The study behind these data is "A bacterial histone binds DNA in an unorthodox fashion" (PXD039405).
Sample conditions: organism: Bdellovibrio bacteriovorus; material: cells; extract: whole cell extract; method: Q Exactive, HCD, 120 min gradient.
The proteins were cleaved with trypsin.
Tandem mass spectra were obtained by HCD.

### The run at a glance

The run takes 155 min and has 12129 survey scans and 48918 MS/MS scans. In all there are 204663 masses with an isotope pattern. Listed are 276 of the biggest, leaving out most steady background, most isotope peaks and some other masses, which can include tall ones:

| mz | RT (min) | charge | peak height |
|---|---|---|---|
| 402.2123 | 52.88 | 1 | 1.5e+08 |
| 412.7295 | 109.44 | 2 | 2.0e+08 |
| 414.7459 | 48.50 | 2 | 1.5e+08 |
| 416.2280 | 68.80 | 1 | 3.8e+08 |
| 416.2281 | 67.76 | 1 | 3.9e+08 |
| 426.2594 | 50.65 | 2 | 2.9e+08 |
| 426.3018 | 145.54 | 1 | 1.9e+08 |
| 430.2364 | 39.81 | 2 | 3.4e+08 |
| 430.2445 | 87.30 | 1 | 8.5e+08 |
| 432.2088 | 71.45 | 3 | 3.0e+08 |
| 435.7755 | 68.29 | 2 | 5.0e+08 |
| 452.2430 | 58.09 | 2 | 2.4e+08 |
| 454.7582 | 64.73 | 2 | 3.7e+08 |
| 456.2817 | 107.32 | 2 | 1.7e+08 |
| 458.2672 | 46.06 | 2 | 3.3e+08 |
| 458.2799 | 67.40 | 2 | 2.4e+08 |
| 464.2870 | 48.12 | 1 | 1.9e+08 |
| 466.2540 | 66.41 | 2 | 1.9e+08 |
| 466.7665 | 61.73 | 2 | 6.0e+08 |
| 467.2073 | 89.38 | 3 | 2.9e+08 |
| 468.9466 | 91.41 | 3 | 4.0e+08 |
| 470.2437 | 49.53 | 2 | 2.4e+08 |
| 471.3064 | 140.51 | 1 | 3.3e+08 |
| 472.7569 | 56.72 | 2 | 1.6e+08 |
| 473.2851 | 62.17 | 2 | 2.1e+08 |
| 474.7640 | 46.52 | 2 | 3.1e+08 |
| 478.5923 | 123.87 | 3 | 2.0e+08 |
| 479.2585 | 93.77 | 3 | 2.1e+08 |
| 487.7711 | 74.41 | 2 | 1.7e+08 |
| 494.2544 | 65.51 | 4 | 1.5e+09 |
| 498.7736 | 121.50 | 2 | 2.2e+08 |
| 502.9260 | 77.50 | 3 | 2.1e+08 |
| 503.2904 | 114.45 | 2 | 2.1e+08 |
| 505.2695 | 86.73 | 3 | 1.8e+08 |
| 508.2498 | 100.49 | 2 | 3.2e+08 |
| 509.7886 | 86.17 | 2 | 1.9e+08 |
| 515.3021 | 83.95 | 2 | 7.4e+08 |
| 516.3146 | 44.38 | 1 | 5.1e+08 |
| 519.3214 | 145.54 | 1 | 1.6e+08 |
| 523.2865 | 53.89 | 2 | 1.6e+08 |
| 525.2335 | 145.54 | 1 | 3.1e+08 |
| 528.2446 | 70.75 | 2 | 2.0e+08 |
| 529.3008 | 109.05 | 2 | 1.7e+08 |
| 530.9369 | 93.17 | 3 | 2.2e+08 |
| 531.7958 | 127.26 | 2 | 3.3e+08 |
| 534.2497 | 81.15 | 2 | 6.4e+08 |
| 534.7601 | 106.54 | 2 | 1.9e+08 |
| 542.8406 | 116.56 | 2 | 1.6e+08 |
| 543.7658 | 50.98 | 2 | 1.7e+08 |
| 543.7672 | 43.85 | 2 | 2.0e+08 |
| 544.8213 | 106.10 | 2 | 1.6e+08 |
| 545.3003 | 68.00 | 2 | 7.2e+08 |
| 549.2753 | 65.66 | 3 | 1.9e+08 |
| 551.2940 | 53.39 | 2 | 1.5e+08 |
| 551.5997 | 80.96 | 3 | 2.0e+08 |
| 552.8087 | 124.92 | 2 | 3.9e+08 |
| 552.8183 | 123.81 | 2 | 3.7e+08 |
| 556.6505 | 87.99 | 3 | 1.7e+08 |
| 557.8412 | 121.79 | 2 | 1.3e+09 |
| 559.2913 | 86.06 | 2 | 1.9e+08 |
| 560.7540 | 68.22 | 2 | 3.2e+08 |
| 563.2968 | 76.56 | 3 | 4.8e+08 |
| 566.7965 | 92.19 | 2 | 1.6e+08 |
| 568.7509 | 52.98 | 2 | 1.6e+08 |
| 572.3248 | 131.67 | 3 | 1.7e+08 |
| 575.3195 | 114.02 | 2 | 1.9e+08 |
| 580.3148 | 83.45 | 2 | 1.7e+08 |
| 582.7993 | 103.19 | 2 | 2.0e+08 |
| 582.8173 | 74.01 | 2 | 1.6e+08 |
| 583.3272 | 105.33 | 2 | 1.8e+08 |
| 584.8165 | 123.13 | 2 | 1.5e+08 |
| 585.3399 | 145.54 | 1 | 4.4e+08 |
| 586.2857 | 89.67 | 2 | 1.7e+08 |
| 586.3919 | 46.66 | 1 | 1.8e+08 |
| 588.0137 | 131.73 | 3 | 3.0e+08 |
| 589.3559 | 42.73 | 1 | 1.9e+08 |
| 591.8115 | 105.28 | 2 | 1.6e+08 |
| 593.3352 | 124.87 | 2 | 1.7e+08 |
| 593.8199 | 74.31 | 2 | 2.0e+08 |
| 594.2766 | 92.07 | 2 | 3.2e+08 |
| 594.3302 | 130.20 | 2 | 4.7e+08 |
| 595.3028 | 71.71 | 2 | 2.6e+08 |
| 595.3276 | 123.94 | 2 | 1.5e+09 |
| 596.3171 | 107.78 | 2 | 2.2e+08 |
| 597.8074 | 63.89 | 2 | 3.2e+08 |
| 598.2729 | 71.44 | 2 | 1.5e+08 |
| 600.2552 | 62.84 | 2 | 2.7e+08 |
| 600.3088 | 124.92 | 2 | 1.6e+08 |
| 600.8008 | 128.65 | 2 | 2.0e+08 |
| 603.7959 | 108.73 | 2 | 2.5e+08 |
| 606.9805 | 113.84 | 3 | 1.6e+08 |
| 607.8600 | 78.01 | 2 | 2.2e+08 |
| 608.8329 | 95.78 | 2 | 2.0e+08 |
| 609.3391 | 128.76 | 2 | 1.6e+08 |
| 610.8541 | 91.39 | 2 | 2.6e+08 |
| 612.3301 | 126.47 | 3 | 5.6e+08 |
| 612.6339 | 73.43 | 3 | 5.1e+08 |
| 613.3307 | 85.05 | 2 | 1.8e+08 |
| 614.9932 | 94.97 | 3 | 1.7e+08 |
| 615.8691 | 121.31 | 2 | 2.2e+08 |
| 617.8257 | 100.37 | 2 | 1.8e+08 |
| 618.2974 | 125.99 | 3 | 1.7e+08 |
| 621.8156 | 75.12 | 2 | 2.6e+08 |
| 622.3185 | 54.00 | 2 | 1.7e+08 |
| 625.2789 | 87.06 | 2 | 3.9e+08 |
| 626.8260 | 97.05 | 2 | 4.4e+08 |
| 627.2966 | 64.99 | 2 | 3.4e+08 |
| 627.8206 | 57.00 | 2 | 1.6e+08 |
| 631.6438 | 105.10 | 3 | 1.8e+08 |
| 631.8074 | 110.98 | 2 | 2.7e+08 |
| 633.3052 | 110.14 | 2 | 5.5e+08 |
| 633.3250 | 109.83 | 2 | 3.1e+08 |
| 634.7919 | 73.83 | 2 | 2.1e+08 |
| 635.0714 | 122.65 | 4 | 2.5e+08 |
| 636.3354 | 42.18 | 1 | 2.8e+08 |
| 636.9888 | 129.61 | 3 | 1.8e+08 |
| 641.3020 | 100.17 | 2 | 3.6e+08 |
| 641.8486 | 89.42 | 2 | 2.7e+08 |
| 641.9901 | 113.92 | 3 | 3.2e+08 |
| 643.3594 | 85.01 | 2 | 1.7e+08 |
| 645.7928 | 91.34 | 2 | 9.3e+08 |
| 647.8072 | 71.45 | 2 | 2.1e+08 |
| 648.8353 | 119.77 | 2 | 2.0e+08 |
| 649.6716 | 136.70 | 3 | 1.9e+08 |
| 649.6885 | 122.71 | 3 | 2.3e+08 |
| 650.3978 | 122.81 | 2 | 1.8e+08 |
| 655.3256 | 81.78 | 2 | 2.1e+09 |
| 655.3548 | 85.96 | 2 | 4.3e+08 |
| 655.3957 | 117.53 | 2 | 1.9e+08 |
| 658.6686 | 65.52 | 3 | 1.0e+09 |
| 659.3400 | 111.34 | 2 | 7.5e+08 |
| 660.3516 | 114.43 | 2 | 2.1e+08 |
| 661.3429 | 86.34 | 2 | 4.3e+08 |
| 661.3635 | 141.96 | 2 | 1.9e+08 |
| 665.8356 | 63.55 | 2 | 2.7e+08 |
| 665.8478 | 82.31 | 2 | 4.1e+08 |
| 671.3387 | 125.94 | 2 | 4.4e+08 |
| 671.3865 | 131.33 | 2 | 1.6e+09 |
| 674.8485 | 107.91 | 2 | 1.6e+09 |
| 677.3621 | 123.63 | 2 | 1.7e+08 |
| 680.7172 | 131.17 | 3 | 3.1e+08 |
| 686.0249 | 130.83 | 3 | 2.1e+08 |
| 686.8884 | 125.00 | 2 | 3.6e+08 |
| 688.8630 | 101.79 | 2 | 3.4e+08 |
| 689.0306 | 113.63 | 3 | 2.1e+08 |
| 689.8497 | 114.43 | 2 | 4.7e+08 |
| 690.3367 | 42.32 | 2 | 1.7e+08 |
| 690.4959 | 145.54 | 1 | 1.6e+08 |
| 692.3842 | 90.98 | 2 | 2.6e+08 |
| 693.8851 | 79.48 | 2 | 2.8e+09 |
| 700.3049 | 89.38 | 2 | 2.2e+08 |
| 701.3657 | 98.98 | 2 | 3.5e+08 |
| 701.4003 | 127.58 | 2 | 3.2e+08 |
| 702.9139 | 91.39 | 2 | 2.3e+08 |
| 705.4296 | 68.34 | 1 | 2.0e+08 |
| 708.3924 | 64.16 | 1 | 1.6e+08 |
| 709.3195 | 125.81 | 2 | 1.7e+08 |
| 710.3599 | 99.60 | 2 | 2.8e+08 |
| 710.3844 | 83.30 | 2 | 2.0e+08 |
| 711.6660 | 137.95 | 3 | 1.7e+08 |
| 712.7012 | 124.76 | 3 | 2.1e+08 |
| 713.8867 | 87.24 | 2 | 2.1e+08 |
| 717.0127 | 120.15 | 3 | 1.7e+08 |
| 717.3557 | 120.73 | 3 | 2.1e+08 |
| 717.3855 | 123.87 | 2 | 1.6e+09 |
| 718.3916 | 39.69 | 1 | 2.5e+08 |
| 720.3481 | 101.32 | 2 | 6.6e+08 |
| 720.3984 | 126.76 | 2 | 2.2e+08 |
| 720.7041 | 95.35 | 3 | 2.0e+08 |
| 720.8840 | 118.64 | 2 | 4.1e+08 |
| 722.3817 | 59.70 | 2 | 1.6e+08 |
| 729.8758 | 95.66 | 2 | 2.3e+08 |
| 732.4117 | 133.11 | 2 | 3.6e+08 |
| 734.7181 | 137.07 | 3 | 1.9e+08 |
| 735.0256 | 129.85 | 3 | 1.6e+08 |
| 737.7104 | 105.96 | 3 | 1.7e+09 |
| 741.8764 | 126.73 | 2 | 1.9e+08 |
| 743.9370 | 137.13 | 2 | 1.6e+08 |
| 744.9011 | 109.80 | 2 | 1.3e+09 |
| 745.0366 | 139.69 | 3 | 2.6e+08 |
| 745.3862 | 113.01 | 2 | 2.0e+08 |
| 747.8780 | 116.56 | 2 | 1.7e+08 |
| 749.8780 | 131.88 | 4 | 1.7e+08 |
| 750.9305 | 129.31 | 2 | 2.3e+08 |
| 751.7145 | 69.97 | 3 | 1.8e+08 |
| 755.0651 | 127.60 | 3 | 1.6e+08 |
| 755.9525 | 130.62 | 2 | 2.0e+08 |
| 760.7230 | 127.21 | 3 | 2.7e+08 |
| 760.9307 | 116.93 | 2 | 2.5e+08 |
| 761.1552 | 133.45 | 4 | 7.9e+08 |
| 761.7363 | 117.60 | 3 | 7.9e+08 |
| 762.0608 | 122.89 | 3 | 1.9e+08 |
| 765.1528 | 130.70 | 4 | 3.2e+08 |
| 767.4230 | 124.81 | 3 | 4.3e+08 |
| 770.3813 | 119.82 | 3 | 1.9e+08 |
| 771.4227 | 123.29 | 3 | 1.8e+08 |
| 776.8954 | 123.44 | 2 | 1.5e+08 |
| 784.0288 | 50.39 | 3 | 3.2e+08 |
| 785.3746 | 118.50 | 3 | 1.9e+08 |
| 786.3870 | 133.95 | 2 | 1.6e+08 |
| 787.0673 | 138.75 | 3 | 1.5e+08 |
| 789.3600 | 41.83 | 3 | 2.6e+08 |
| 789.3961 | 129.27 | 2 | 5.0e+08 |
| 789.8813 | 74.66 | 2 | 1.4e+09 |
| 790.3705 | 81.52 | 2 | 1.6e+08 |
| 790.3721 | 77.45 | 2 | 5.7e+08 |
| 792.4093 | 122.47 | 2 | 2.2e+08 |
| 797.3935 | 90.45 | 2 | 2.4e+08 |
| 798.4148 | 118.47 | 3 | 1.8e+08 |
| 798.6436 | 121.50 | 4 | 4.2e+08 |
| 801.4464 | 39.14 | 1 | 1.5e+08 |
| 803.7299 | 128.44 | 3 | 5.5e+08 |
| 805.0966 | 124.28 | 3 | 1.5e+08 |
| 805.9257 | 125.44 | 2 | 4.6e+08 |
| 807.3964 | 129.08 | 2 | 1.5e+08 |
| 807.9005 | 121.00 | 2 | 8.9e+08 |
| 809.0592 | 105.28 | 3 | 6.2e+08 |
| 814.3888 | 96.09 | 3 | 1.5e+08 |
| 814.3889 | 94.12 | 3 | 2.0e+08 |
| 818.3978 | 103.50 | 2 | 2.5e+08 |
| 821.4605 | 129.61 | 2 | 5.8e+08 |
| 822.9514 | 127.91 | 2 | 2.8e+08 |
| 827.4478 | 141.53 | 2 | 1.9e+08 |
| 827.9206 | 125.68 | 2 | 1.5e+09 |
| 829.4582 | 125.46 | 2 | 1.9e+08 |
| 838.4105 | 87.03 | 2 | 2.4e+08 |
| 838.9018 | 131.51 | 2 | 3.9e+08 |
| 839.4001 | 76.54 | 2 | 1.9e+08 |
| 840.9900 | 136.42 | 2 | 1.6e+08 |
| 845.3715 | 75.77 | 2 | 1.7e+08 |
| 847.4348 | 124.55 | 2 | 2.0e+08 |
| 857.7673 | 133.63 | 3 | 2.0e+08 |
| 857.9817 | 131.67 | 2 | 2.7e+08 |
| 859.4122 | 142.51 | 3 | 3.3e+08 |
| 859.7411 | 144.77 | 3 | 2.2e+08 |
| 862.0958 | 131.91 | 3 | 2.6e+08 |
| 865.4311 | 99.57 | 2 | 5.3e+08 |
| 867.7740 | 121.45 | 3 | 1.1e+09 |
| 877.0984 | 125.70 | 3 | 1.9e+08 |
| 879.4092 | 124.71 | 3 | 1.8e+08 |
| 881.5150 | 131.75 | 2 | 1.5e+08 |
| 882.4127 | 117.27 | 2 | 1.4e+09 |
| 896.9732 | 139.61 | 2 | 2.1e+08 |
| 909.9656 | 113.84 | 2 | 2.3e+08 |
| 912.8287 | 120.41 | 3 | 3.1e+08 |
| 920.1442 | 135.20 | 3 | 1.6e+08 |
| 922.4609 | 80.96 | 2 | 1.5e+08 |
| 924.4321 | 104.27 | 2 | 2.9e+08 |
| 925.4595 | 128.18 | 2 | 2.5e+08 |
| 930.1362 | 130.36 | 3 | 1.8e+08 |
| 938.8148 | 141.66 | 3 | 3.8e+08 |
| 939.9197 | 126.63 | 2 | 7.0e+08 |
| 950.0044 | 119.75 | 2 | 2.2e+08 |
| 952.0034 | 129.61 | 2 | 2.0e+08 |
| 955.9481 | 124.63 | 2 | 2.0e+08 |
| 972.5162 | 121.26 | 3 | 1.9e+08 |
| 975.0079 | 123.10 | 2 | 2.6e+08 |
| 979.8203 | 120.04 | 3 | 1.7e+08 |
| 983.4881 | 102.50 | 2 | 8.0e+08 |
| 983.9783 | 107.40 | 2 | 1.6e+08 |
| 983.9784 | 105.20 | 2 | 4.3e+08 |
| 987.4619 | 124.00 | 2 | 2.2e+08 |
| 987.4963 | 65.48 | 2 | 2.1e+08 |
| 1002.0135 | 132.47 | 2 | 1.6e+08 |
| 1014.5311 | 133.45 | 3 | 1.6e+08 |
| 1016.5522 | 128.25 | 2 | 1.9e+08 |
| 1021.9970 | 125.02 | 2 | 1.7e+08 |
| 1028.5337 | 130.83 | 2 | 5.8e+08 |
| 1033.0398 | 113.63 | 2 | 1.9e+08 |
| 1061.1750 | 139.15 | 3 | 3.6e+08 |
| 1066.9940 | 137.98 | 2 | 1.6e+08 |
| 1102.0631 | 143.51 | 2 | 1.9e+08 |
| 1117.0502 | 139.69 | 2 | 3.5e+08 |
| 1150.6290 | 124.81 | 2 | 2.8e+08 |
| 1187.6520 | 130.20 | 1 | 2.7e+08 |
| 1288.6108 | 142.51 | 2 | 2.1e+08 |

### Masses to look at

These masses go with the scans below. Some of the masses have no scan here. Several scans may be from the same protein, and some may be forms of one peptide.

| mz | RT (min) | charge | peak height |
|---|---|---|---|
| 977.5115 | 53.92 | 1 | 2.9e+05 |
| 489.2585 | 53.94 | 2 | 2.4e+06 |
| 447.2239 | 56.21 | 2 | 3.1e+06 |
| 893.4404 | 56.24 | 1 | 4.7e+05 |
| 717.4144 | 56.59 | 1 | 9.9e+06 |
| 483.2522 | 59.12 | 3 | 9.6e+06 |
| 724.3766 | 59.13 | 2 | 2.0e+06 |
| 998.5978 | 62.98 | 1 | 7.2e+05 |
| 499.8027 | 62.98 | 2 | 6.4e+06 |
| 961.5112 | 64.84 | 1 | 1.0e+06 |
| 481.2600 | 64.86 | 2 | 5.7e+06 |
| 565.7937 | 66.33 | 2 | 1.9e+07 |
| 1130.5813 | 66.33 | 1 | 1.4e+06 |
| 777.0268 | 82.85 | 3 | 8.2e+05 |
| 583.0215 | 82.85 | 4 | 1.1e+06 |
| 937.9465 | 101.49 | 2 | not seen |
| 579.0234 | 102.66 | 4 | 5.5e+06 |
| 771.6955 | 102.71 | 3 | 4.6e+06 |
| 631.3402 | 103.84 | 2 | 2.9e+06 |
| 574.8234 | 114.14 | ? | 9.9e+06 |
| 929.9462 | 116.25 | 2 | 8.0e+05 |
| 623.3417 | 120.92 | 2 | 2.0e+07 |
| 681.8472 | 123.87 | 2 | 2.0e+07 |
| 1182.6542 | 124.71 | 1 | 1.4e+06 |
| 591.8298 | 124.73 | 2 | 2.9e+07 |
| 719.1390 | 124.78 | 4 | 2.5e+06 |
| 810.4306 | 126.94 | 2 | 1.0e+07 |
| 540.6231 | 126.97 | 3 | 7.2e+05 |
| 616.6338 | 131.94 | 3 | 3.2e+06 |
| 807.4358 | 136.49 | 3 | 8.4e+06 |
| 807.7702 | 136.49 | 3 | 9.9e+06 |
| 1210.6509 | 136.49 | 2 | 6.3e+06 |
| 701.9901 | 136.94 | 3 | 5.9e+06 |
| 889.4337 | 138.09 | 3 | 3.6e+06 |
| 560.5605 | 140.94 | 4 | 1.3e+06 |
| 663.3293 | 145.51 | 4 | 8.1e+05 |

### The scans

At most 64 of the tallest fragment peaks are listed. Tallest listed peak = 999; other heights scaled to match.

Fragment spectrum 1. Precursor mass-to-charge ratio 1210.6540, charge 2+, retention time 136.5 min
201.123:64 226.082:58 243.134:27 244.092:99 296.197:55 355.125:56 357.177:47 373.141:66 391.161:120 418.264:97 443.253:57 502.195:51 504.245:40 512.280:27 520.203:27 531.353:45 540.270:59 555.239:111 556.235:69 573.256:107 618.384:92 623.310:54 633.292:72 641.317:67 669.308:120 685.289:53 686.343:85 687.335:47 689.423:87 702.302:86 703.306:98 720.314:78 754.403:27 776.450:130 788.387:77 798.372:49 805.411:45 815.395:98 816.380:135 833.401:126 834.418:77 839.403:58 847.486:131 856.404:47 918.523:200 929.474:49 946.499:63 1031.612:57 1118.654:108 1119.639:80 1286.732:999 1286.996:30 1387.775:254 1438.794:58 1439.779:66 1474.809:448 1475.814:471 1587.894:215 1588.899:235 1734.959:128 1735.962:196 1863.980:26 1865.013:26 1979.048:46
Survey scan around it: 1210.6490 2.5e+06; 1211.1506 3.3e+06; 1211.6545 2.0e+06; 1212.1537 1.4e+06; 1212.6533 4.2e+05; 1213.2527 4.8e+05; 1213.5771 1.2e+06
Proposed sequence: ISLENEFLSTPASIAASASLSALK, 99%
Fragment annotation: b2 201.123 | int(EN-18) 226.082 | int(LE) 243.134 | int(EN) 244.092 | b3-18 296.197 | int(LEN) 357.177 | int(NEF) 391.161 | y4 418.264 | b4 443.253 | int(NEFL) 504.245 | int(ENEF) 520.203 | y5 531.353 | b5-17 540.270 | y6 618.384 | b6-17 669.308 | b6 686.343 | y7 689.423 | y8 776.450 | a7 805.411 | b7-18 815.395 | b7-17 816.380 | b7 833.401 | y9 847.486 | y10 918.523 | b8-17 929.474 | b8 946.499 | y11 1031.612 | y12 1118.654 | y14 1286.732 | y15 1387.775 | y16 1474.809 | y16 iso1 1475.814 | y17 1587.894 | y17 iso1 1588.899 | y18 1734.959 | y18 iso1 1735.962 | y19 1863.980

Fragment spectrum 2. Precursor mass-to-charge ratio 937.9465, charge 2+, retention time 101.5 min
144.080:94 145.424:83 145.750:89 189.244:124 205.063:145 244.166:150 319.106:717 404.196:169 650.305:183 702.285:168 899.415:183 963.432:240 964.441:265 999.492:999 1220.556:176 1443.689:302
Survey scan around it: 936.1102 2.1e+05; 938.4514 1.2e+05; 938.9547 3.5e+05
Proposed sequence: GM(ox)NLPGVNLPVDC(cam)M(ox)TPK, 90%
Fragment annotation: b2 205.063 | y2 244.166 | b3 319.106 | y8 963.432 | y8 iso1 964.441 | y13 1443.689

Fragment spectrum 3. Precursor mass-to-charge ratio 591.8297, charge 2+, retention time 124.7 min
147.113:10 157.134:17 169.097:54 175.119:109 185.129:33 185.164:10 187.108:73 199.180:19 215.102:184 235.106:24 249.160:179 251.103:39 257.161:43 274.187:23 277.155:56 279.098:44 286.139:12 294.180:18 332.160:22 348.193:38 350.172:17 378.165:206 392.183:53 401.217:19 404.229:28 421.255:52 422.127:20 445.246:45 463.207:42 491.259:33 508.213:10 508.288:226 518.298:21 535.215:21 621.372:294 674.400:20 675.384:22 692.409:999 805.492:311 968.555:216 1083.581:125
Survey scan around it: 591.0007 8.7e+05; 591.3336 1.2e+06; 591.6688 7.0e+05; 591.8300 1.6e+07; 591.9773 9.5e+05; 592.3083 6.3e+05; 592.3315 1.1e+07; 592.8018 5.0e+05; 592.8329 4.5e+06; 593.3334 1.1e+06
Proposed sequence: VDYIALSFVR, 99%
Fragment annotation: int(IA-28) 157.134 | y1 175.119 | int(IA) 185.129 | a2 187.108 | b2 215.102 | int(SF) 235.106 | int(YI-28) 249.160 | int(DY-28) 251.103 | y2-17 257.161 | y2 274.187 | int(YI) 277.155 | int(DY) 279.098 | int(YIA) 348.193 | a3 350.172 | b3 378.165 | int(DYI) 392.183 | y3-17 404.229 | y3 421.255 | y4 508.288 | y5 621.372 | y6-18 674.400 | y6 692.409 | y7 805.492 | y8 968.555 | y9 1083.581

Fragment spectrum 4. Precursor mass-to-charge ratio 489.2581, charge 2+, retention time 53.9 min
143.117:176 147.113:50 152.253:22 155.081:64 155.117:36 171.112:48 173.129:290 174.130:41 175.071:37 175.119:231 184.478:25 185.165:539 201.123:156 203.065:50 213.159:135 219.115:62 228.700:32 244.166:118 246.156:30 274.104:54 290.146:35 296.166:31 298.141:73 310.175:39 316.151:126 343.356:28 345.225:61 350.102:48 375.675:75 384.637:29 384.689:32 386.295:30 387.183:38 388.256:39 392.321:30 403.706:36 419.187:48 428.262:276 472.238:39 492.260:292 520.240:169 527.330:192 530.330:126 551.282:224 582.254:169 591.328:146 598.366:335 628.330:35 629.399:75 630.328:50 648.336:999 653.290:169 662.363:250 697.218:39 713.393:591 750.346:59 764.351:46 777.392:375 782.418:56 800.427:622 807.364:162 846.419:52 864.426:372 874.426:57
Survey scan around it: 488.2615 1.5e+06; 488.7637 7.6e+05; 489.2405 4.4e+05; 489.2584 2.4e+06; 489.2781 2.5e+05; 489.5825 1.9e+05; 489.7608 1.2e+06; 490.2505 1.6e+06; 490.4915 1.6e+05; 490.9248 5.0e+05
Proposed sequence: LSDAVM(ox)VAR, 99%
Fragment annotation: a2 173.129 | a2 iso1 174.130 | y1 175.119 | b2 201.123 | y2 246.156 | int(SDA) 274.104 | y5(2+) 296.166 | b3-18 298.141 | b3 316.151 | y3 345.225 | b4 387.183 | y4-64 428.262 | y4 492.260 | y5-64 527.330 | y5 591.328 | y6-64 598.366 | y6 662.363 | y7-64 713.393 | y7 777.392 | y8-64 800.427 | y8-18 846.419 | y8 864.426

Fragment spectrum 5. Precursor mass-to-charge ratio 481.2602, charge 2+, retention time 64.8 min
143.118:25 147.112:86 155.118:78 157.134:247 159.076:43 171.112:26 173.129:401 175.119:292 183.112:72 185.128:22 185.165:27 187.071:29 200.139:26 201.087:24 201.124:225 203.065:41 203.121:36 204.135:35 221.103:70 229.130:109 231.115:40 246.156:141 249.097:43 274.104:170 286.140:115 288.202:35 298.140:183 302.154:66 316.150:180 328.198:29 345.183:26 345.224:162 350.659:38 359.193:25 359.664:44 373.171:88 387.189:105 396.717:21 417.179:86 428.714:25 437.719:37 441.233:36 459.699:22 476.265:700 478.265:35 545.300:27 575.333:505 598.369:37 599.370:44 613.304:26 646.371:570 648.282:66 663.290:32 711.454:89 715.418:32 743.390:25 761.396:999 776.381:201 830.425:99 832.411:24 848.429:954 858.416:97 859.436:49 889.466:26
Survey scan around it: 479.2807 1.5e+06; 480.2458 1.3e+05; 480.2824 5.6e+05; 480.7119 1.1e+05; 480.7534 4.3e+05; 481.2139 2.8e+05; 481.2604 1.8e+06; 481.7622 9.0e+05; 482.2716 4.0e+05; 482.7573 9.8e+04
Against scan 4, the neutral mass is about 16.00 Da lighter. Shared peaks include scan 4's b2, b3, b4, y1, y2 and y3. Shifted by that mass: scan 4's y4 to 476.265, y5 to 575.333, y6 to 646.371, y7 to 761.396, y8 to 848.429.
Proposed sequence: LSDAVMVAR, 99%
Fragment annotation: int(AV-28) 143.118 | int(DA-28) 159.076 | int(AV) 171.112 | a2 173.129 | y1 175.119 | b2-18 183.112 | int(DA) 187.071 | b2 201.124 | int(SD) 203.065 | int(VM-28) 203.121 | y2-17 229.130 | int(VM) 231.115 | y2 246.156 | int(SDA) 274.104 | int(DAV) 286.140 | b3-18 298.140 | int(AVM) 302.154 | b3 316.150 | y3-17 328.198 | y3 345.224 | a4 359.193 | int(SDAV) 373.171 | b4 387.189 | int(DAVM) 417.179 | y4 476.265 | y5 575.333 | y6 646.371 | y7-18 743.390 | y7 761.396 | y8-18 830.425 | y8 848.429

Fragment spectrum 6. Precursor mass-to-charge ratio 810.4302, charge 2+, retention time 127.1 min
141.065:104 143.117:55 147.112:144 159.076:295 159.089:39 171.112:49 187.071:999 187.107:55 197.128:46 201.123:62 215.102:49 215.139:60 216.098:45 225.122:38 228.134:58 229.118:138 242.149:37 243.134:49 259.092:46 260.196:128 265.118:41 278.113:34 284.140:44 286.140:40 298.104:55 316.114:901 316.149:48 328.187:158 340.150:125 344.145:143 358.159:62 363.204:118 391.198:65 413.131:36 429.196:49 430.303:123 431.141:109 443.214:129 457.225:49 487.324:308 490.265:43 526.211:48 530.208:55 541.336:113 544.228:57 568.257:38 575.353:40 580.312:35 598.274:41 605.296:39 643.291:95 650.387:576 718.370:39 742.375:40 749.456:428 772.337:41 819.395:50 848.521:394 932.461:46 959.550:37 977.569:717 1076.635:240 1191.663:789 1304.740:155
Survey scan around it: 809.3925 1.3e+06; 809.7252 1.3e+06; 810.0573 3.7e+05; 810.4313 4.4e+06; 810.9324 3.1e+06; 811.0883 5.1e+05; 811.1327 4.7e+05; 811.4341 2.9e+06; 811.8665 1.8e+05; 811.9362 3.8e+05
Proposed sequence: GEEIDVEVVYGGILK, 99%
Fragment annotation: int(GI-28) 143.117 | y1 147.112 | a2 159.076 | int(GI) 171.112 | b2 187.071 | int(DV-28) 187.107 | int(ID-28) 201.123 | int(DV) 215.102 | int(EI-28) 215.139 | int(EI-18) 225.122 | int(GGI) 228.134 | int(ID) 229.118 | int(EI) 243.134 | int(EE) 259.092 | y2 260.196 | int(YGG) 278.113 | b3-18 298.104 | b3 316.114 | int(IDV) 328.187 | int(EID-18) 340.150 | int(DVE) 344.145 | int(EID) 358.159 | int(YGGI) 391.198 | b4 429.196 | y4 430.303 | int(DVEV) 443.214 | int(EIDV) 457.225 | y5 487.324 | b5-18 526.211 | b5 544.228 | b6 643.291 | y6 650.387 | y7 749.456 | b7 772.337 | y8 848.521 | y9-18 959.550 | y9 977.569 | y10 1076.635 | y11 1191.663 | y12 1304.740

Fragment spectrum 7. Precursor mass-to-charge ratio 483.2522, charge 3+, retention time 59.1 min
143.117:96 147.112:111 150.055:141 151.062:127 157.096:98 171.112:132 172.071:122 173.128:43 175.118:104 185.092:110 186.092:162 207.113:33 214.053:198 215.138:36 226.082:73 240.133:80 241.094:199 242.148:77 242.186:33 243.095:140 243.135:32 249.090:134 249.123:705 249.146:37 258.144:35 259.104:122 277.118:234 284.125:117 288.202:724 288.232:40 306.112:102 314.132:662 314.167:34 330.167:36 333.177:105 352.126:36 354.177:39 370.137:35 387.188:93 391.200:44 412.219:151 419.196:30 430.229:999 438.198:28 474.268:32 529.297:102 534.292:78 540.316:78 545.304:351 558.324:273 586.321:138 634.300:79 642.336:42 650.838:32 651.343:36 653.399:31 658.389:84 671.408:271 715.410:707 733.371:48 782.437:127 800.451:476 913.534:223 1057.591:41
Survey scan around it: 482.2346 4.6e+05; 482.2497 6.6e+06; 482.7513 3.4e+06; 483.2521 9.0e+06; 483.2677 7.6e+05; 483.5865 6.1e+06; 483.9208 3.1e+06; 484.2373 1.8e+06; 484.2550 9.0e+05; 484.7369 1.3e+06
Proposed sequence: FENGSIEIKPGEK, 99%
Fragment annotation: y1 147.112 | int(NG) 172.071 | int(IE-28) 215.138 | int(IK) 242.186 | int(IE) 243.135 | a2 249.123 | y2-18 258.144 | b2-18 259.104 | b2 277.118 | int(PGE) 284.125 | int(SIE) 330.167 | y3 333.177 | int(GSIE) 387.188 | y4-18 412.219 | y4 430.229 | y10(2+) 529.297 | y5-18 540.316 | y5 558.324 | y11(2+) 586.321 | y12(2+) 650.838 | y12(2+) iso1 651.343 | y6-18 653.399 | y6 671.408 | y7-18 782.437 | y7 800.451 | y8 913.534 | y10 1057.591

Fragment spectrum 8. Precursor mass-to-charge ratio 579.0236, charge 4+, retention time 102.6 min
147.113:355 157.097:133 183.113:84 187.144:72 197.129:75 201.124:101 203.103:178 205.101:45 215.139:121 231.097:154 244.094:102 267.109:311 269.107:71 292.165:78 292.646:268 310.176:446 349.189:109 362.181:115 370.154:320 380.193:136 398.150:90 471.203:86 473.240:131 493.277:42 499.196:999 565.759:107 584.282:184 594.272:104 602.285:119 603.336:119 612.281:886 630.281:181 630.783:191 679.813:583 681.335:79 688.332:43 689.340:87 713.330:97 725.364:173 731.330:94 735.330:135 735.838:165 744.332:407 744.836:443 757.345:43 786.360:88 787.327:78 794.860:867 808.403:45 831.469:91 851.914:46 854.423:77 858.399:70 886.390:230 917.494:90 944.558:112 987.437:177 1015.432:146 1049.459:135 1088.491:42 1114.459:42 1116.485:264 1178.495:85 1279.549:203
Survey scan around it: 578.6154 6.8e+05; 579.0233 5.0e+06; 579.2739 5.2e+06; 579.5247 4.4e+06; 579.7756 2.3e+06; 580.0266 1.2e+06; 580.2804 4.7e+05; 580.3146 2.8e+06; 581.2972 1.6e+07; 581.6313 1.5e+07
Proposed sequence: TMHEIITEVERNEEEYYK, 99%
Fragment annotation: y1 147.113 | int(IT-28) 187.144 | int(IT-18) 197.129 | int(TE-28) 203.103 | a2 205.101 | int(IT) 215.139 | int(TE) 231.097 | int(NE) 244.094 | int(HE) 267.109 | int(MH) 269.107 | y2-18 292.165 | y2 310.176 | int(HEI-18) 362.181 | b3 370.154 | int(HEI) 380.193 | int(MHE) 398.150 | a4 471.203 | y3 473.240 | int(HEII) 493.277 | b4 499.196 | y8(2+) 565.759 | a5 584.282 | b5-18 594.272 | y4 602.285 | b5 612.281 | y9(2+) 630.281 | y9(2+) iso1 630.783 | y10(2+) 679.813 | b6 725.364 | y5 731.330 | y11-18(2+) 735.330 | y11-18(2+) iso1 735.838 | y11(2+) 744.332 | y11(2+) iso1 744.836 | y12(2+) 794.860 | b7-18 808.403

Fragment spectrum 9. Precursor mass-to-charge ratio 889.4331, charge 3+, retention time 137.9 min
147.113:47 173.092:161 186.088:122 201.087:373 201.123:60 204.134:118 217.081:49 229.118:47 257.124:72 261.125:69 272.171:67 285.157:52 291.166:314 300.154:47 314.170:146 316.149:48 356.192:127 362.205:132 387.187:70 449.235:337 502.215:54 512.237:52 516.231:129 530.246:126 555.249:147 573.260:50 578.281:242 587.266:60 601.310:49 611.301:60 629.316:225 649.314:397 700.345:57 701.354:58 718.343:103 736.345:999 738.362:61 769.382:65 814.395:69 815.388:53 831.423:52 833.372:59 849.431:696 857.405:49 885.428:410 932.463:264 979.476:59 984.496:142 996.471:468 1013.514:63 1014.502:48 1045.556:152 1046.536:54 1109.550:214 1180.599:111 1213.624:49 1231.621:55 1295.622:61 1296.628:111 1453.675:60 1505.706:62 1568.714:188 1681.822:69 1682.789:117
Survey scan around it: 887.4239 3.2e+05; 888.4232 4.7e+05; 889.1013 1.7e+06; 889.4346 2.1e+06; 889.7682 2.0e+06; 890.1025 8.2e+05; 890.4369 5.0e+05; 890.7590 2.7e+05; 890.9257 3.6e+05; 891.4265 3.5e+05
Proposed sequence: AEITDVANAVLDGTDALM(ox)LSAESASGK with an M+1 precursor, 99%
Fragment annotation: y1 147.113 | a2 173.092 | int(AN) 186.088 | b2 201.087 | int(LS) 201.123 | y2 204.134 | int(TD) 217.081 | int(LD) 229.118 | int(ANA) 257.124 | int(LM(ox)) 261.125 | int(VAN) 285.157 | y3 291.166 | int(DAL) 300.154 | b3 314.170 | int(TDV) 316.149 | int(VANA) 356.192 | y4 362.205 | int(TDVA) 387.187 | y5 449.235 | b5-18 512.237 | b5 530.246 | y6 578.281 | b6-18 611.301 | b6 629.316 | y7 649.314 | b7 700.345 | b7 iso1 701.354 | y8-18 718.343 | y8 736.345 | b8 814.395 | y9-18 831.423 | y9 849.431 | b9 885.428 | y10-64 932.463 | b10 984.496 | y10 996.471 | y11-64 1045.556 | y11 1109.550 | y12 1180.599 | y13-64 1231.621 | y13 1295.622 | y13 iso1 1296.628 | y15 1453.675 | y16 1568.714

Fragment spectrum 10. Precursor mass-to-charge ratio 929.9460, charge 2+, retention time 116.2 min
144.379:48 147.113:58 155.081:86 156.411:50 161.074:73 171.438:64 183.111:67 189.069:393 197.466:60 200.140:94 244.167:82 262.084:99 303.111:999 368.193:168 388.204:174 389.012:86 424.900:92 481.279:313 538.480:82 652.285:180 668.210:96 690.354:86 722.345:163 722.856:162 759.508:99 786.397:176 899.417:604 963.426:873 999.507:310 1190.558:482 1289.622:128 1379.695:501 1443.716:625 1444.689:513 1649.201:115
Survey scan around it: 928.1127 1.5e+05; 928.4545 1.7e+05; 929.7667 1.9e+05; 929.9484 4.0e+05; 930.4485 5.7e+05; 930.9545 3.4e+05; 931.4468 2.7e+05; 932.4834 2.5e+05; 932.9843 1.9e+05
Compared with scan 2, the neutral mass is about 16.00 Da lighter. Shared peaks include that scan's y2, y8 and y13. Shifted by that mass: that scan's b2 to 189.069, b3 to 303.111.
Proposed sequence: GMNLPGVNLPVDC(cam)M(ox)TPK, 99%
Fragment annotation: y1 147.113 | int(PG) 155.081 | a2 161.074 | b2 189.069 | y2 244.167 | b3 303.111 | int(PGVN) 368.193 | int(PGVNL) 481.279 | y5 652.285 | y13-64(2+) 690.354 | y13(2+) 722.345 | y8 963.426 | y10 1190.558 | y11 1289.622 | y13-64 1379.695 | y13 1443.716

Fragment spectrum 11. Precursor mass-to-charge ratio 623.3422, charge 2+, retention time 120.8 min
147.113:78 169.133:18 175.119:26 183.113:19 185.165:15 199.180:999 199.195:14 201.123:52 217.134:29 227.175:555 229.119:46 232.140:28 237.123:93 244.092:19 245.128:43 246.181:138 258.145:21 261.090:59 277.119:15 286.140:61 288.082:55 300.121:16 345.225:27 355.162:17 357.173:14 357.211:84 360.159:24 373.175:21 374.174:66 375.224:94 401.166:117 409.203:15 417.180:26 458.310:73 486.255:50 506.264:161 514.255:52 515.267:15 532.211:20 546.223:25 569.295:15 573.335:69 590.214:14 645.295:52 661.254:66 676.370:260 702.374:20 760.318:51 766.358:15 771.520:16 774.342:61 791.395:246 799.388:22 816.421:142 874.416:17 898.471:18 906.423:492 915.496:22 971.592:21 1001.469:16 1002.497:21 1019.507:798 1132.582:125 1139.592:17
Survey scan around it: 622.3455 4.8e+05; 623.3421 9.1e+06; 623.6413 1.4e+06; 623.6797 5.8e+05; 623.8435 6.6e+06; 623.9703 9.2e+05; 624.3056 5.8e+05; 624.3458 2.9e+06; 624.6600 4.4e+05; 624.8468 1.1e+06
Proposed sequence: ILLDDGLMEVK, 99%
Fragment annotation: y1 147.113 | a2 199.180 | int(LD-28) 201.123 | b2 227.175 | int(LD) 229.119 | y2 246.181 | int(ME) 261.090 | int(DGL) 286.140 | int(DDG) 288.082 | y3-18 357.211 | int(MEV) 360.159 | int(LME) 374.174 | y3 375.224 | int(LDDG) 401.166 | int(DGLM) 417.180 | y4 506.264 | y6 676.370 | y7 791.395 | y8 906.423 | y9 1019.507 | y10 1132.582

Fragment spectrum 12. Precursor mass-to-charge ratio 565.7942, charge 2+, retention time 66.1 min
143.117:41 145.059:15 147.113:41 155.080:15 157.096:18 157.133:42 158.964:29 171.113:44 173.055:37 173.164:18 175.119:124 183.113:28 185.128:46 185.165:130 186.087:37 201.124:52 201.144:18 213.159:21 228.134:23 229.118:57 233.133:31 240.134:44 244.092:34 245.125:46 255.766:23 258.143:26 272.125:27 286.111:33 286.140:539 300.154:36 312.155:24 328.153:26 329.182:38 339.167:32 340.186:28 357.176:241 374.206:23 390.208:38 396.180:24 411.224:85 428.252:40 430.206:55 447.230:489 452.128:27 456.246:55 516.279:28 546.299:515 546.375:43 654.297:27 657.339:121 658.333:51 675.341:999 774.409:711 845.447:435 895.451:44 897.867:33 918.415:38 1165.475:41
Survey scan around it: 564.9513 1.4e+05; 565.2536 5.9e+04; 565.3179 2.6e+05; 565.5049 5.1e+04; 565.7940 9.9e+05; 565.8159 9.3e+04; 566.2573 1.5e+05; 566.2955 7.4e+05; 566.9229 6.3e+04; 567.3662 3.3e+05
Proposed sequence: GDLAVEVGQSR, 99%
Fragment annotation: int(AV-28) 143.117 | a2 145.059 | int(VG) 157.096 | int(LA-28) 157.133 | int(AV) 171.113 | b2 173.055 | y1 175.119 | int(LA) 185.128 | int(GQ) 186.087 | int(DL-28) 201.124 | int(DL) 229.118 | y2-17 245.125 | a3 258.143 | b3 286.140 | int(DLA) 300.154 | a4 329.182 | b4-18 339.167 | b4 357.176 | y3 390.208 | a5 428.252 | y4-17 430.206 | y4 447.230 | b5 456.246 | y5 546.299 | y6 675.341 | y7 774.409 | y8 845.447

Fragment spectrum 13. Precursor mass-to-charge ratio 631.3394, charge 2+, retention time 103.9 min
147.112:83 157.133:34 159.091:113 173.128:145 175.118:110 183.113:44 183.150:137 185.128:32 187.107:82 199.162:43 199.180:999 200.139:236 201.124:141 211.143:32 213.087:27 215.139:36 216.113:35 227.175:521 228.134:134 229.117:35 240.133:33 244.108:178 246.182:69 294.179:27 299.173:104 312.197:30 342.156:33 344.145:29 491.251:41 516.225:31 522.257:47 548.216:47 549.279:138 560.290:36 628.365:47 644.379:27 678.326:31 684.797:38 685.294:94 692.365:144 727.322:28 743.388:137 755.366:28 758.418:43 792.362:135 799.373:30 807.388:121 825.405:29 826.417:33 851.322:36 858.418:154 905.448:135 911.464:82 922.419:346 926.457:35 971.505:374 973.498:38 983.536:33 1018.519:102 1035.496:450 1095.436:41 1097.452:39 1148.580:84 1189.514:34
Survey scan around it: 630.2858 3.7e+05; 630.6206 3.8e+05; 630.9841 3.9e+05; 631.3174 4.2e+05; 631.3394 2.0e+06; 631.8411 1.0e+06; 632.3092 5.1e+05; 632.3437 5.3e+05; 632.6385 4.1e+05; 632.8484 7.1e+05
Against scan 11, this peptide measures about 15.99 Da heavier. Recurring here: that scan's b2, y1 and y2. Moved by the same mass: scan 11's y4 to 522.257, y6 to 692.365, y7 to 807.388, y8 to 922.419, y9 to 1035.496.
Proposed sequence: ILLDDGLM(ox)EVK, 99%
Fragment annotation: y1 147.112 | a2 199.180 | int(LD-28) 201.124 | b2 227.175 | int(LD) 229.117 | y2 246.182 | int(LDD) 344.145 | y4 522.257 | y6-64 628.365 | y6 692.365 | y7-64 743.388 | y7 807.388 | y8-64 858.418 | y8 922.419 | y9-64 971.505 | y9 1035.496 | y10 1148.580

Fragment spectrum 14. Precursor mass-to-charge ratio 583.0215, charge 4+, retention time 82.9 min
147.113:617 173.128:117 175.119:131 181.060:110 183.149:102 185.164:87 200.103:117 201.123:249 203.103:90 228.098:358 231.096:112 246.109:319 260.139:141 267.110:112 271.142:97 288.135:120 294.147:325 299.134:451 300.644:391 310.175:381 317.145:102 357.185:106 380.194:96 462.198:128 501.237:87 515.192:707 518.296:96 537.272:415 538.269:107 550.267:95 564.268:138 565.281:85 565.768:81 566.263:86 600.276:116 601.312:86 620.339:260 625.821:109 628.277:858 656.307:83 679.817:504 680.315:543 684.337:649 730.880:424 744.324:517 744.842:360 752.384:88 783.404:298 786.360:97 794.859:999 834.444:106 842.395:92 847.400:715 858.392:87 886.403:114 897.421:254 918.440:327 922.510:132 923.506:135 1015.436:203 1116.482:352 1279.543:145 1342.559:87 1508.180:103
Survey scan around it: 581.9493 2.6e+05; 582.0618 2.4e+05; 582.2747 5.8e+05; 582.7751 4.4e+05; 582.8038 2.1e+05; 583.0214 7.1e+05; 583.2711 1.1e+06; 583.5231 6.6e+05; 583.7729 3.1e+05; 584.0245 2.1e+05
Relative to scan 8, the neutral mass is about 15.99 Da heavier. The peaks in common include scan 8's y1, y2, y8(2+), y10(2+), y11(2+) and y12(2+). Moved by the same mass: scan 8's b4 to 515.192, b5 to 628.277.
Proposed sequence: TM(ox)HEIITEVERNEEEYYK, 90%
Fragment annotation: y1 147.113 | y2 310.175 | int(HEI) 380.194 | b4 515.192 | y8(2+) 565.768 | b10(2+) 600.276 | b5 628.277 | y10(2+) 679.817 | y10(2+) iso1 680.315 | y11(2+) 744.324 | y12-17(2+) 786.360 | y12(2+) 794.859 | b7 842.395

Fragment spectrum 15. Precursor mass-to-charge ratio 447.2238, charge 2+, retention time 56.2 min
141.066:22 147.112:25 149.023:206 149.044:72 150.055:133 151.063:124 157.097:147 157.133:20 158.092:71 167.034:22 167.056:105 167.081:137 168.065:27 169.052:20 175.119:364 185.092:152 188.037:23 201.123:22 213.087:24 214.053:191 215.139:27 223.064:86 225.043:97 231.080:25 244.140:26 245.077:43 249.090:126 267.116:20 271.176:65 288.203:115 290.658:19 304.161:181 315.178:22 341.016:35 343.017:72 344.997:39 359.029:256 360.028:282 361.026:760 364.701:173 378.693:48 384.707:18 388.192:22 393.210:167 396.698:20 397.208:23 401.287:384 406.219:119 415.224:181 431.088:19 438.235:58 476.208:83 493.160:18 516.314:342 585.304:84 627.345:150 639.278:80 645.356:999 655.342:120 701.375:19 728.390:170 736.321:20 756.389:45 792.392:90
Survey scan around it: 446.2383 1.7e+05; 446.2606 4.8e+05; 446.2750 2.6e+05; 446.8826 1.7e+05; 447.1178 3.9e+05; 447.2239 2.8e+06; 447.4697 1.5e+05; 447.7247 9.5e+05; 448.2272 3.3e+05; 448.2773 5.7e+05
Proposed sequence: TM(ox)EDILR, 99%
Fragment annotation: y1-17 158.092 | y1 175.119 | b2-64 185.092 | b2-18 231.080 | b2 249.090 | y2-17 271.176 | y2 288.203 | y6-64(2+) 364.701 | y6(2+) 396.698 | y3 401.287 | prec-64(2+) 415.224 | b4 493.160 | y4 516.314 | y5-18 627.345 | y5 645.356 | y6-64 728.390 | y6 792.392

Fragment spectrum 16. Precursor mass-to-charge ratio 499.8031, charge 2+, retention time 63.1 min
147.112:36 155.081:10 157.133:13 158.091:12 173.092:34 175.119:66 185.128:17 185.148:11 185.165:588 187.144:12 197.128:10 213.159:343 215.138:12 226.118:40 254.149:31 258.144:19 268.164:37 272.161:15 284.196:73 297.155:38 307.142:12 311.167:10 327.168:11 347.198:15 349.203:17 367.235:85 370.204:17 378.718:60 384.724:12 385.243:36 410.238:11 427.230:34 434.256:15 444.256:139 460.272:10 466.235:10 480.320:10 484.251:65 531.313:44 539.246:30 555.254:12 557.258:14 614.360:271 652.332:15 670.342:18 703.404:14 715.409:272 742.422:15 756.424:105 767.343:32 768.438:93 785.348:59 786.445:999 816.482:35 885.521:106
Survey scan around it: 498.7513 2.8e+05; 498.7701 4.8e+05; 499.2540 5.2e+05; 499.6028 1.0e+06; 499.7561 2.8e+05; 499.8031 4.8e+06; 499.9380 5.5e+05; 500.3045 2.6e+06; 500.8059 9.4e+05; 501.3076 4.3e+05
Proposed sequence: IVATIGPATR, 99%
Fragment annotation: int(GP) 155.081 | y1-17 158.091 | int(AT) 173.092 | y1 175.119 | a2 185.165 | int(TI-28) 187.144 | int(TI-18) 197.128 | b2 213.159 | int(TI) 215.138 | int(GPA) 226.118 | int(VAT-18) 254.149 | int(IGP) 268.164 | int(VAT) 272.161 | b3 284.196 | int(GPAT) 327.168 | y3 347.198 | y7-18(2+) 349.203 | b4-18 367.235 | y8-18(2+) 384.724 | b4 385.243 | y4-17 427.230 | y9-18(2+) 434.256 | y4 444.256 | b5-18 480.320 | y5-17 484.251 | y6 614.360 | y7 715.409 | y8-18 768.438 | y8 786.445 | y9 885.521

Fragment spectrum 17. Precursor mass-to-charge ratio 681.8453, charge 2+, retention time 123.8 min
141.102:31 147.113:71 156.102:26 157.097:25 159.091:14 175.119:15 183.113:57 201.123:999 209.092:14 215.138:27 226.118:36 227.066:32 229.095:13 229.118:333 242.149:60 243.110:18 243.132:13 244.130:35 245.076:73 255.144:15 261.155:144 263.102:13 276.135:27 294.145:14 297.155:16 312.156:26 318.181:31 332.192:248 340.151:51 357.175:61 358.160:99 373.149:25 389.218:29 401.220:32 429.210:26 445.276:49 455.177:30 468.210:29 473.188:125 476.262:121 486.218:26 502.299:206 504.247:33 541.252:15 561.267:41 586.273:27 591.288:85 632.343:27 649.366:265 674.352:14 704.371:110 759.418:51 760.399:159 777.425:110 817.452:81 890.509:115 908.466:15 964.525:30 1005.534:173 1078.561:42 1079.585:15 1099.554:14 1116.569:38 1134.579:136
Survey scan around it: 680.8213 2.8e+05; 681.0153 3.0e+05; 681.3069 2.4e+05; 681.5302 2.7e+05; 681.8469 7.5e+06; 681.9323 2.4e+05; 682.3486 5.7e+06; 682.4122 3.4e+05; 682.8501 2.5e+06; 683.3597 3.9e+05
Proposed sequence: DLEDLQFGIANK, 90%
Fragment annotation: y1 147.113 | a2 201.123 | int(LE-28) 215.138 | int(ED-18) 227.066 | b2 229.118 | int(LQ) 242.149 | int(LE) 243.132 | y2-17 244.130 | int(ED) 245.076 | y2 261.155 | int(QF) 276.135 | int(FGI) 318.181 | y3 332.192 | b3-18 340.151 | int(DLQ) 357.175 | b3 358.160 | y7(2+) 389.218 | y4 445.276 | b4-18 455.177 | b4 473.188 | int(EDLQ) 486.218 | y5 502.299 | int(DLQF) 504.247 | b5 586.273 | y6-17 632.343 | y6 649.366 | y7-17 760.399 | y7 777.425 | y8 890.509 | y9 1005.534 | y10-18 1116.569 | y10 1134.579

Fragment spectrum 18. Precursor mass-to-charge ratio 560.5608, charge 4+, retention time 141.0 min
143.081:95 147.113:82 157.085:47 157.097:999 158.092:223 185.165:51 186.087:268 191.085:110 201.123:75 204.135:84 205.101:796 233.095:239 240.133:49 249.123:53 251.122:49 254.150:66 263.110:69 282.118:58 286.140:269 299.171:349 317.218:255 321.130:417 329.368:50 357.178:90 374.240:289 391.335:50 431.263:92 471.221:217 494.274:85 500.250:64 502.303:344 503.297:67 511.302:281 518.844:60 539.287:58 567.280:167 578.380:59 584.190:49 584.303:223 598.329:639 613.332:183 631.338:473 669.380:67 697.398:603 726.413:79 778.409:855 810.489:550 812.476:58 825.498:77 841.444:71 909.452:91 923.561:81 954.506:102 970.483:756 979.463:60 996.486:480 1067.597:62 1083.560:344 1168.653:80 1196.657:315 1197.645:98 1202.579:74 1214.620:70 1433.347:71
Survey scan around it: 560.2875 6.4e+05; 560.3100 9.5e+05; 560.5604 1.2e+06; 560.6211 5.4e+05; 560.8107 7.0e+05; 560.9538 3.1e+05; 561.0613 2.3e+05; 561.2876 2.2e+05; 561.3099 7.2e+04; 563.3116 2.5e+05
Proposed sequence: TMEDILREVDLLLVSHGLGK with an M+1 precursor, 99%
Fragment annotation: y1 147.113 | y2 204.135 | a2 205.101 | b2 233.095 | int(SHG) 282.118 | y3 317.218 | y4 374.240 | y5-17 494.274 | int(REVD) 500.250 | y5 511.302 | y6 598.329 | y18(3+) 669.380 | y7 697.398 | y8 810.489 | y9 923.561 | b10 1202.579

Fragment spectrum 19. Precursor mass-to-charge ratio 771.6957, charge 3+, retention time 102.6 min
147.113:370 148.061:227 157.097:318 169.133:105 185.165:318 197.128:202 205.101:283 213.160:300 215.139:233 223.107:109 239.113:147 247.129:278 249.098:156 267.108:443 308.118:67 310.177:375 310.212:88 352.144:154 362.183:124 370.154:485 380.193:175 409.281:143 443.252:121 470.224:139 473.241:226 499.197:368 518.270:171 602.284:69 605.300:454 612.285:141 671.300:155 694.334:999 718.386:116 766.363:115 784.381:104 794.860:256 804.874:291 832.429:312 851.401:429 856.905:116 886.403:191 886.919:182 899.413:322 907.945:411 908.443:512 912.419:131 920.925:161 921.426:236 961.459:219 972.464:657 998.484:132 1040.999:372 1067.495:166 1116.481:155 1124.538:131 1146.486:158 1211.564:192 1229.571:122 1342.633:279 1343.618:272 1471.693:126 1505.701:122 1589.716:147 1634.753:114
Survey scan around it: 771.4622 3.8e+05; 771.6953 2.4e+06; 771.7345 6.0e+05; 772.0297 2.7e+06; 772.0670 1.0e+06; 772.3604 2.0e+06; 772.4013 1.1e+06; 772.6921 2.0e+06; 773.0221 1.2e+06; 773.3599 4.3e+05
Same neutral mass as scan 8, at another charge and at about the same time. Recurring here: scan 8's b3, b4, b5, y1, y2, y3, y4 and y12(2+).
Proposed sequence: TMHEIITEVERNEEEYYK, 99%
Fragment annotation: y1 147.113 | a2 205.101 | y2 310.177 | b3-18 352.144 | int(HEI-18) 362.183 | b3 370.154 | int(HEI) 380.193 | int(ITEV) 443.252 | y3 473.241 | b4 499.197 | y4 602.284 | b5 612.285 | y10-17(2+) 671.300 | y16(3+) 694.334 | y12(2+) 794.860 | y13(2+) 851.401 | y14(2+) 907.945 | y14(2+) iso1 908.443 | b15-17(2+) 912.419 | b15(2+) 920.925 | b15(2+) iso1 921.426 | y15(2+) 972.464 | y16(2+) 1040.999

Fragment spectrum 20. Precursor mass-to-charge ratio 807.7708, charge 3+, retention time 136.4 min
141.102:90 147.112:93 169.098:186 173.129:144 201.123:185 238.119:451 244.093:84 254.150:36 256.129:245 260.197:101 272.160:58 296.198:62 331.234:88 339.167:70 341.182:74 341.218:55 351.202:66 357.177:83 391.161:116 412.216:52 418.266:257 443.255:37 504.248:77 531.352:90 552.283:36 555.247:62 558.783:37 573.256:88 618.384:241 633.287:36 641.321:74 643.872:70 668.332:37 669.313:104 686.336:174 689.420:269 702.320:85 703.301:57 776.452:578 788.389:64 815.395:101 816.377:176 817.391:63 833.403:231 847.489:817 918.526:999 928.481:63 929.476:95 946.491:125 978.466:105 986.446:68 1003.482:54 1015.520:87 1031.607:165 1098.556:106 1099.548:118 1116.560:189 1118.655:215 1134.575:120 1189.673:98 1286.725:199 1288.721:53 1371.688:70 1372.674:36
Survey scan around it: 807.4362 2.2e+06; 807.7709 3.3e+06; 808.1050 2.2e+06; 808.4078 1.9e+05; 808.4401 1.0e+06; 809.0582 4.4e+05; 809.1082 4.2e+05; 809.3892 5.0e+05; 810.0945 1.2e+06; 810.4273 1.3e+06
Proposed sequence: ISLENEFLSTPASIAASASLSALK with an M+1 precursor, 99%
Fragment annotation: int(PA-28) 141.102 | y1 147.112 | int(PA) 169.098 | a2 173.129 | b2 201.123 | int(PAS-18) 238.119 | int(EN) 244.093 | int(ASI-18) 254.150 | int(PAS) 256.129 | y2 260.197 | int(ASI) 272.160 | b3-18 296.198 | y3 331.234 | int(LEN-18) 339.167 | int(LEN) 357.177 | int(NEF) 391.161 | y4 418.266 | b4 443.255 | int(NEFL) 504.248 | y5 531.352 | y6 618.384 | y14(2+) 643.872 | b6-18 668.332 | b6-17 669.313 | b6 686.336 | y7 689.420 | y8 776.452 | b7-18 815.395 | b7-17 816.377 | b7 833.403 | y9 847.489 | y10 918.526 | b8-18 928.481 | b8-17 929.476 | b8 946.491 | b9-18 1015.520 | y11 1031.607 | b10-18 1116.560 | y12 1118.655 | b10 1134.575 | y13 1189.673 | y14 1286.725 | b13-18 1371.688 | b13-17 1372.674

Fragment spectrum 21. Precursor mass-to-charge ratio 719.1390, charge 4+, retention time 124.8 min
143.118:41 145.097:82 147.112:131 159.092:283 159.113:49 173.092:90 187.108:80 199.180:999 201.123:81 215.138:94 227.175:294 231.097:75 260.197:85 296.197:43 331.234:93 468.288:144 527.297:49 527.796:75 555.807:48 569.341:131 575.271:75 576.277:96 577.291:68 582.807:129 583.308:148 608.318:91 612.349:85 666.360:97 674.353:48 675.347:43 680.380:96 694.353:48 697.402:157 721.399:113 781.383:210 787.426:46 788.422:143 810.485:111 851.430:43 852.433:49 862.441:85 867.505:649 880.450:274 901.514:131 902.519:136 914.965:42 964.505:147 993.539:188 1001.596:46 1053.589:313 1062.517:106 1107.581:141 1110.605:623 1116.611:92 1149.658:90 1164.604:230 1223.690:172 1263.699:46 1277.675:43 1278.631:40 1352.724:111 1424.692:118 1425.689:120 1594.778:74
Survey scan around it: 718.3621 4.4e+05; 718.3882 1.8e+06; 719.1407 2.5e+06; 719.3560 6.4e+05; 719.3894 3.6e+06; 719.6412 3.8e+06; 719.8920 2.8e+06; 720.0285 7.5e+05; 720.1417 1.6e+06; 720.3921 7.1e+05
Proposed sequence: IISVTQHLDVLNGMELGWGIQTHAIK, 99%
Fragment annotation: y1 147.112 | imm(W) 159.092 | int(SV-28) 159.113 | int(SV) 187.108 | a2 199.180 | int(IS) 201.123 | b2 227.175 | y2 260.197 | b3-18 296.197 | y3 331.234 | y4 468.288 | y9(2+) 527.297 | y10(2+) 555.807 | y5 569.341 | y11(2+) 612.349 | y6 697.402 | y7 810.485 | y8 867.505 | y9 1053.589 | y20-18(2+) 1107.581 | y10 1110.605 | y11 1223.690 | y12 1352.724

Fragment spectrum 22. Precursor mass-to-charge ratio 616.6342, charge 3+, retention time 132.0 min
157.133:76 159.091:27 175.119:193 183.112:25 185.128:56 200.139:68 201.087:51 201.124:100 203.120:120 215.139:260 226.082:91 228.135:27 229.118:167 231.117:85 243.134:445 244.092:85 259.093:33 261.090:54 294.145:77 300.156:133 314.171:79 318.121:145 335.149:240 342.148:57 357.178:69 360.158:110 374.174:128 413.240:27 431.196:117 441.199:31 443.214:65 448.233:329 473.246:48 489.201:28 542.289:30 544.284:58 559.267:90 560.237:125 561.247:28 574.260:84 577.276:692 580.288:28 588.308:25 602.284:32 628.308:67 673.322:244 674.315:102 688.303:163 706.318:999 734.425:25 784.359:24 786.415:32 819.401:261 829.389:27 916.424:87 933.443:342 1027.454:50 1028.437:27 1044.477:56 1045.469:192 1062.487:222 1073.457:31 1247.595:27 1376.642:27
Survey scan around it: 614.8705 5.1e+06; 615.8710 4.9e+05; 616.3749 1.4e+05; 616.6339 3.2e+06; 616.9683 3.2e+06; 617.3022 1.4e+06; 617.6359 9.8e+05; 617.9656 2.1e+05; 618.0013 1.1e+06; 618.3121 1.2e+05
Proposed sequence: IEMVEAIENLEEIC(cam)R, 70%; else IEMVEALENLEEIC(cam)R, 25%
Fragment annotation for the leading candidate: int(AI-28) 157.133 | y1 175.119 | int(AI) 185.128 | int(NL-28) 200.139 | int(EA) 201.087 | int(VE-28) 201.124 | int(MV-28) 203.120 | a2 215.139 | int(EN-18) 226.082 | int(NL) 228.135 | int(VE) 229.118 | int(MV) 231.117 | b2 243.134 | int(EN) 244.092 | int(EE) 259.093 | int(EM) 261.090 | int(VEA) 300.156 | int(EAI) 314.171 | y2-17 318.121 | y2 335.149 | int(EMV-18) 342.148 | int(IEN) 357.178 | int(EMV) 360.158 | b3 374.174 | int(VEAI) 413.240 | int(MVEA) 431.196 | int(EAIE) 443.214 | y3 448.233 | b4 473.246 | int(EMVE) 489.201 | y4-18 559.267 | y4 577.276 | b5 602.284 | b6 673.322 | y5-18 688.303 | y5 706.318 | y6 819.401 | y7-17 916.424 | y7 933.443 | y8-18 1044.477 | y8-17 1045.469 | y8 1062.487

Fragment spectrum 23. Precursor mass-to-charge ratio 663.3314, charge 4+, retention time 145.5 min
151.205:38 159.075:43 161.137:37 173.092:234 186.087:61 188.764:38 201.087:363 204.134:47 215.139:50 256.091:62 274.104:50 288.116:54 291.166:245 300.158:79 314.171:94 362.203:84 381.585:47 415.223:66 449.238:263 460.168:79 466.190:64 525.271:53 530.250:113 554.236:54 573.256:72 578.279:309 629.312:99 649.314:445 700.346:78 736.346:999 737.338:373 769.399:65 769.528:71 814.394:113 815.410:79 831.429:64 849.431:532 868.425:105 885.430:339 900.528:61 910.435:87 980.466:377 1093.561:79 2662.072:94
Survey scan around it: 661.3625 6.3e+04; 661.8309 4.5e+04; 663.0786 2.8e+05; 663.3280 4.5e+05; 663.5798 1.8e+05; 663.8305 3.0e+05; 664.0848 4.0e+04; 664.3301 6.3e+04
Proposed sequence: AEITDVANAVLDGTDALMLSAESASGK with an M+1 precursor, 99%
Fragment annotation: int(GT) 159.075 | a2 173.092 | int(AN) 186.087 | b2 201.087 | y2 204.134 | int(IT) 215.139 | int(DGT-18) 256.091 | int(DGT) 274.104 | int(TDA) 288.116 | y3 291.166 | b3 314.171 | y4 362.203 | b4 415.223 | y5 449.238 | b5 530.250 | y6 578.279 | b6 629.312 | y7 649.314 | b7 700.346 | y8 736.346 | b8 814.394 | y9 849.431 | b9 885.430 | y10 980.466 | y11 1093.561

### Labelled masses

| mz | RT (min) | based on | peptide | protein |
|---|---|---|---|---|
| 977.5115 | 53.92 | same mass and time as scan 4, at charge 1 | LSDAVM(ox)VAR | pykA |
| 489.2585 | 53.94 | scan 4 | LSDAVM(ox)VAR | pykA |
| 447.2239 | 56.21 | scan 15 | TM(ox)EDILR | pykA |
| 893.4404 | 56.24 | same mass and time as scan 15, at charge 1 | TM(ox)EDILR | pykA |
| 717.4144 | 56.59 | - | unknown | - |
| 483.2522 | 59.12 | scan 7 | FENGSIEIKPGEK | pykA |
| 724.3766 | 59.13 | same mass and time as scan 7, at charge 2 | FENGSIEIKPGEK | pykA |
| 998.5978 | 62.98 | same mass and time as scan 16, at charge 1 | IVATIGPATR | pykA |
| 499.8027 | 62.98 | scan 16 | IVATIGPATR | pykA |
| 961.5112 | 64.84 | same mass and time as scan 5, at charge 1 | LSDAVMVAR | pykA |
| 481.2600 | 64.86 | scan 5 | LSDAVMVAR | pykA |
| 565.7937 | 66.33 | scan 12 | GDLAVEVGQSR | pykA |
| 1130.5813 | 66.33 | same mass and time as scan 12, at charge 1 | GDLAVEVGQSR | pykA |
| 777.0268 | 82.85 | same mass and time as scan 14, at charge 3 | TM(ox)HEIITEVERNEEEYYK | pykA |
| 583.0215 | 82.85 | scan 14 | TM(ox)HEIITEVERNEEEYYK | pykA |
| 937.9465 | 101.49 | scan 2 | GM(ox)NLPGVNLPVDC(cam)M(ox)TPK | pykA |
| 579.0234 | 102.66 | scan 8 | TMHEIITEVERNEEEYYK | pykA |
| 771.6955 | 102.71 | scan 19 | TMHEIITEVERNEEEYYK | pykA |
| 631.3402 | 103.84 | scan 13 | ILLDDGLM(ox)EVK | pykA |
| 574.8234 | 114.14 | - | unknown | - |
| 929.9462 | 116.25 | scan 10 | GMNLPGVNLPVDC(cam)M(ox)TPK | pykA |
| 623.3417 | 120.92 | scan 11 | ILLDDGLMEVK | pykA |
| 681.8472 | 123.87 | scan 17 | DLEDLQFGIANK | pykA |
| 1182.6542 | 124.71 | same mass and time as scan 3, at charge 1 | VDYIALSFVR | pykA |
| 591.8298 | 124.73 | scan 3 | VDYIALSFVR | pykA |
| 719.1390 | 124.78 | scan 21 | IISVTQHLDVLNGMELGWGIQTHAIK | pykA |
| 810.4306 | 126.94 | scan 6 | GEEIDVEVVYGGILK | pykA |
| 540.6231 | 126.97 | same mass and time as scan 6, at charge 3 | GEEIDVEVVYGGILK | pykA |
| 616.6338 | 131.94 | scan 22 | IEMVEAIENLEEIC(cam)R (I or L uncertain) | pykA |
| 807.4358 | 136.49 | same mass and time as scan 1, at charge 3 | ISLENEFLSTPASIAASASLSALK | pykA |
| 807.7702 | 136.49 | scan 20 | ISLENEFLSTPASIAASASLSALK with an M+1 precursor | pykA |
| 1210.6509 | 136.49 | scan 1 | ISLENEFLSTPASIAASASLSALK | pykA |
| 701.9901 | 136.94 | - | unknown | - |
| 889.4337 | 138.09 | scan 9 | AEITDVANAVLDGTDALM(ox)LSAESASGK with an M+1 precursor | pykA |
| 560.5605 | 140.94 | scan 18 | TMEDILREVDLLLVSHGLGK with an M+1 precursor | pykA |
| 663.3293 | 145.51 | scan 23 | AEITDVANAVLDGTDALMLSAESASGK with an M+1 precursor | pykA |

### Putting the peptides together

- Scans 1, 2, 3, 4, 5, 6, 7, 8, 9, 10, 11, 12, 13, 14, 15, 16, 17, 18, 19, 20, 21, 22 and 23: 16 peptides of Pyruvate kinase (pykA, Q6MLB5). These scans cover residues 9-18, 80-92, 124-134, 140-154, 158-196, 221-255, 293-319, 327-368, 396-421 and 425-444 of its 495 residues.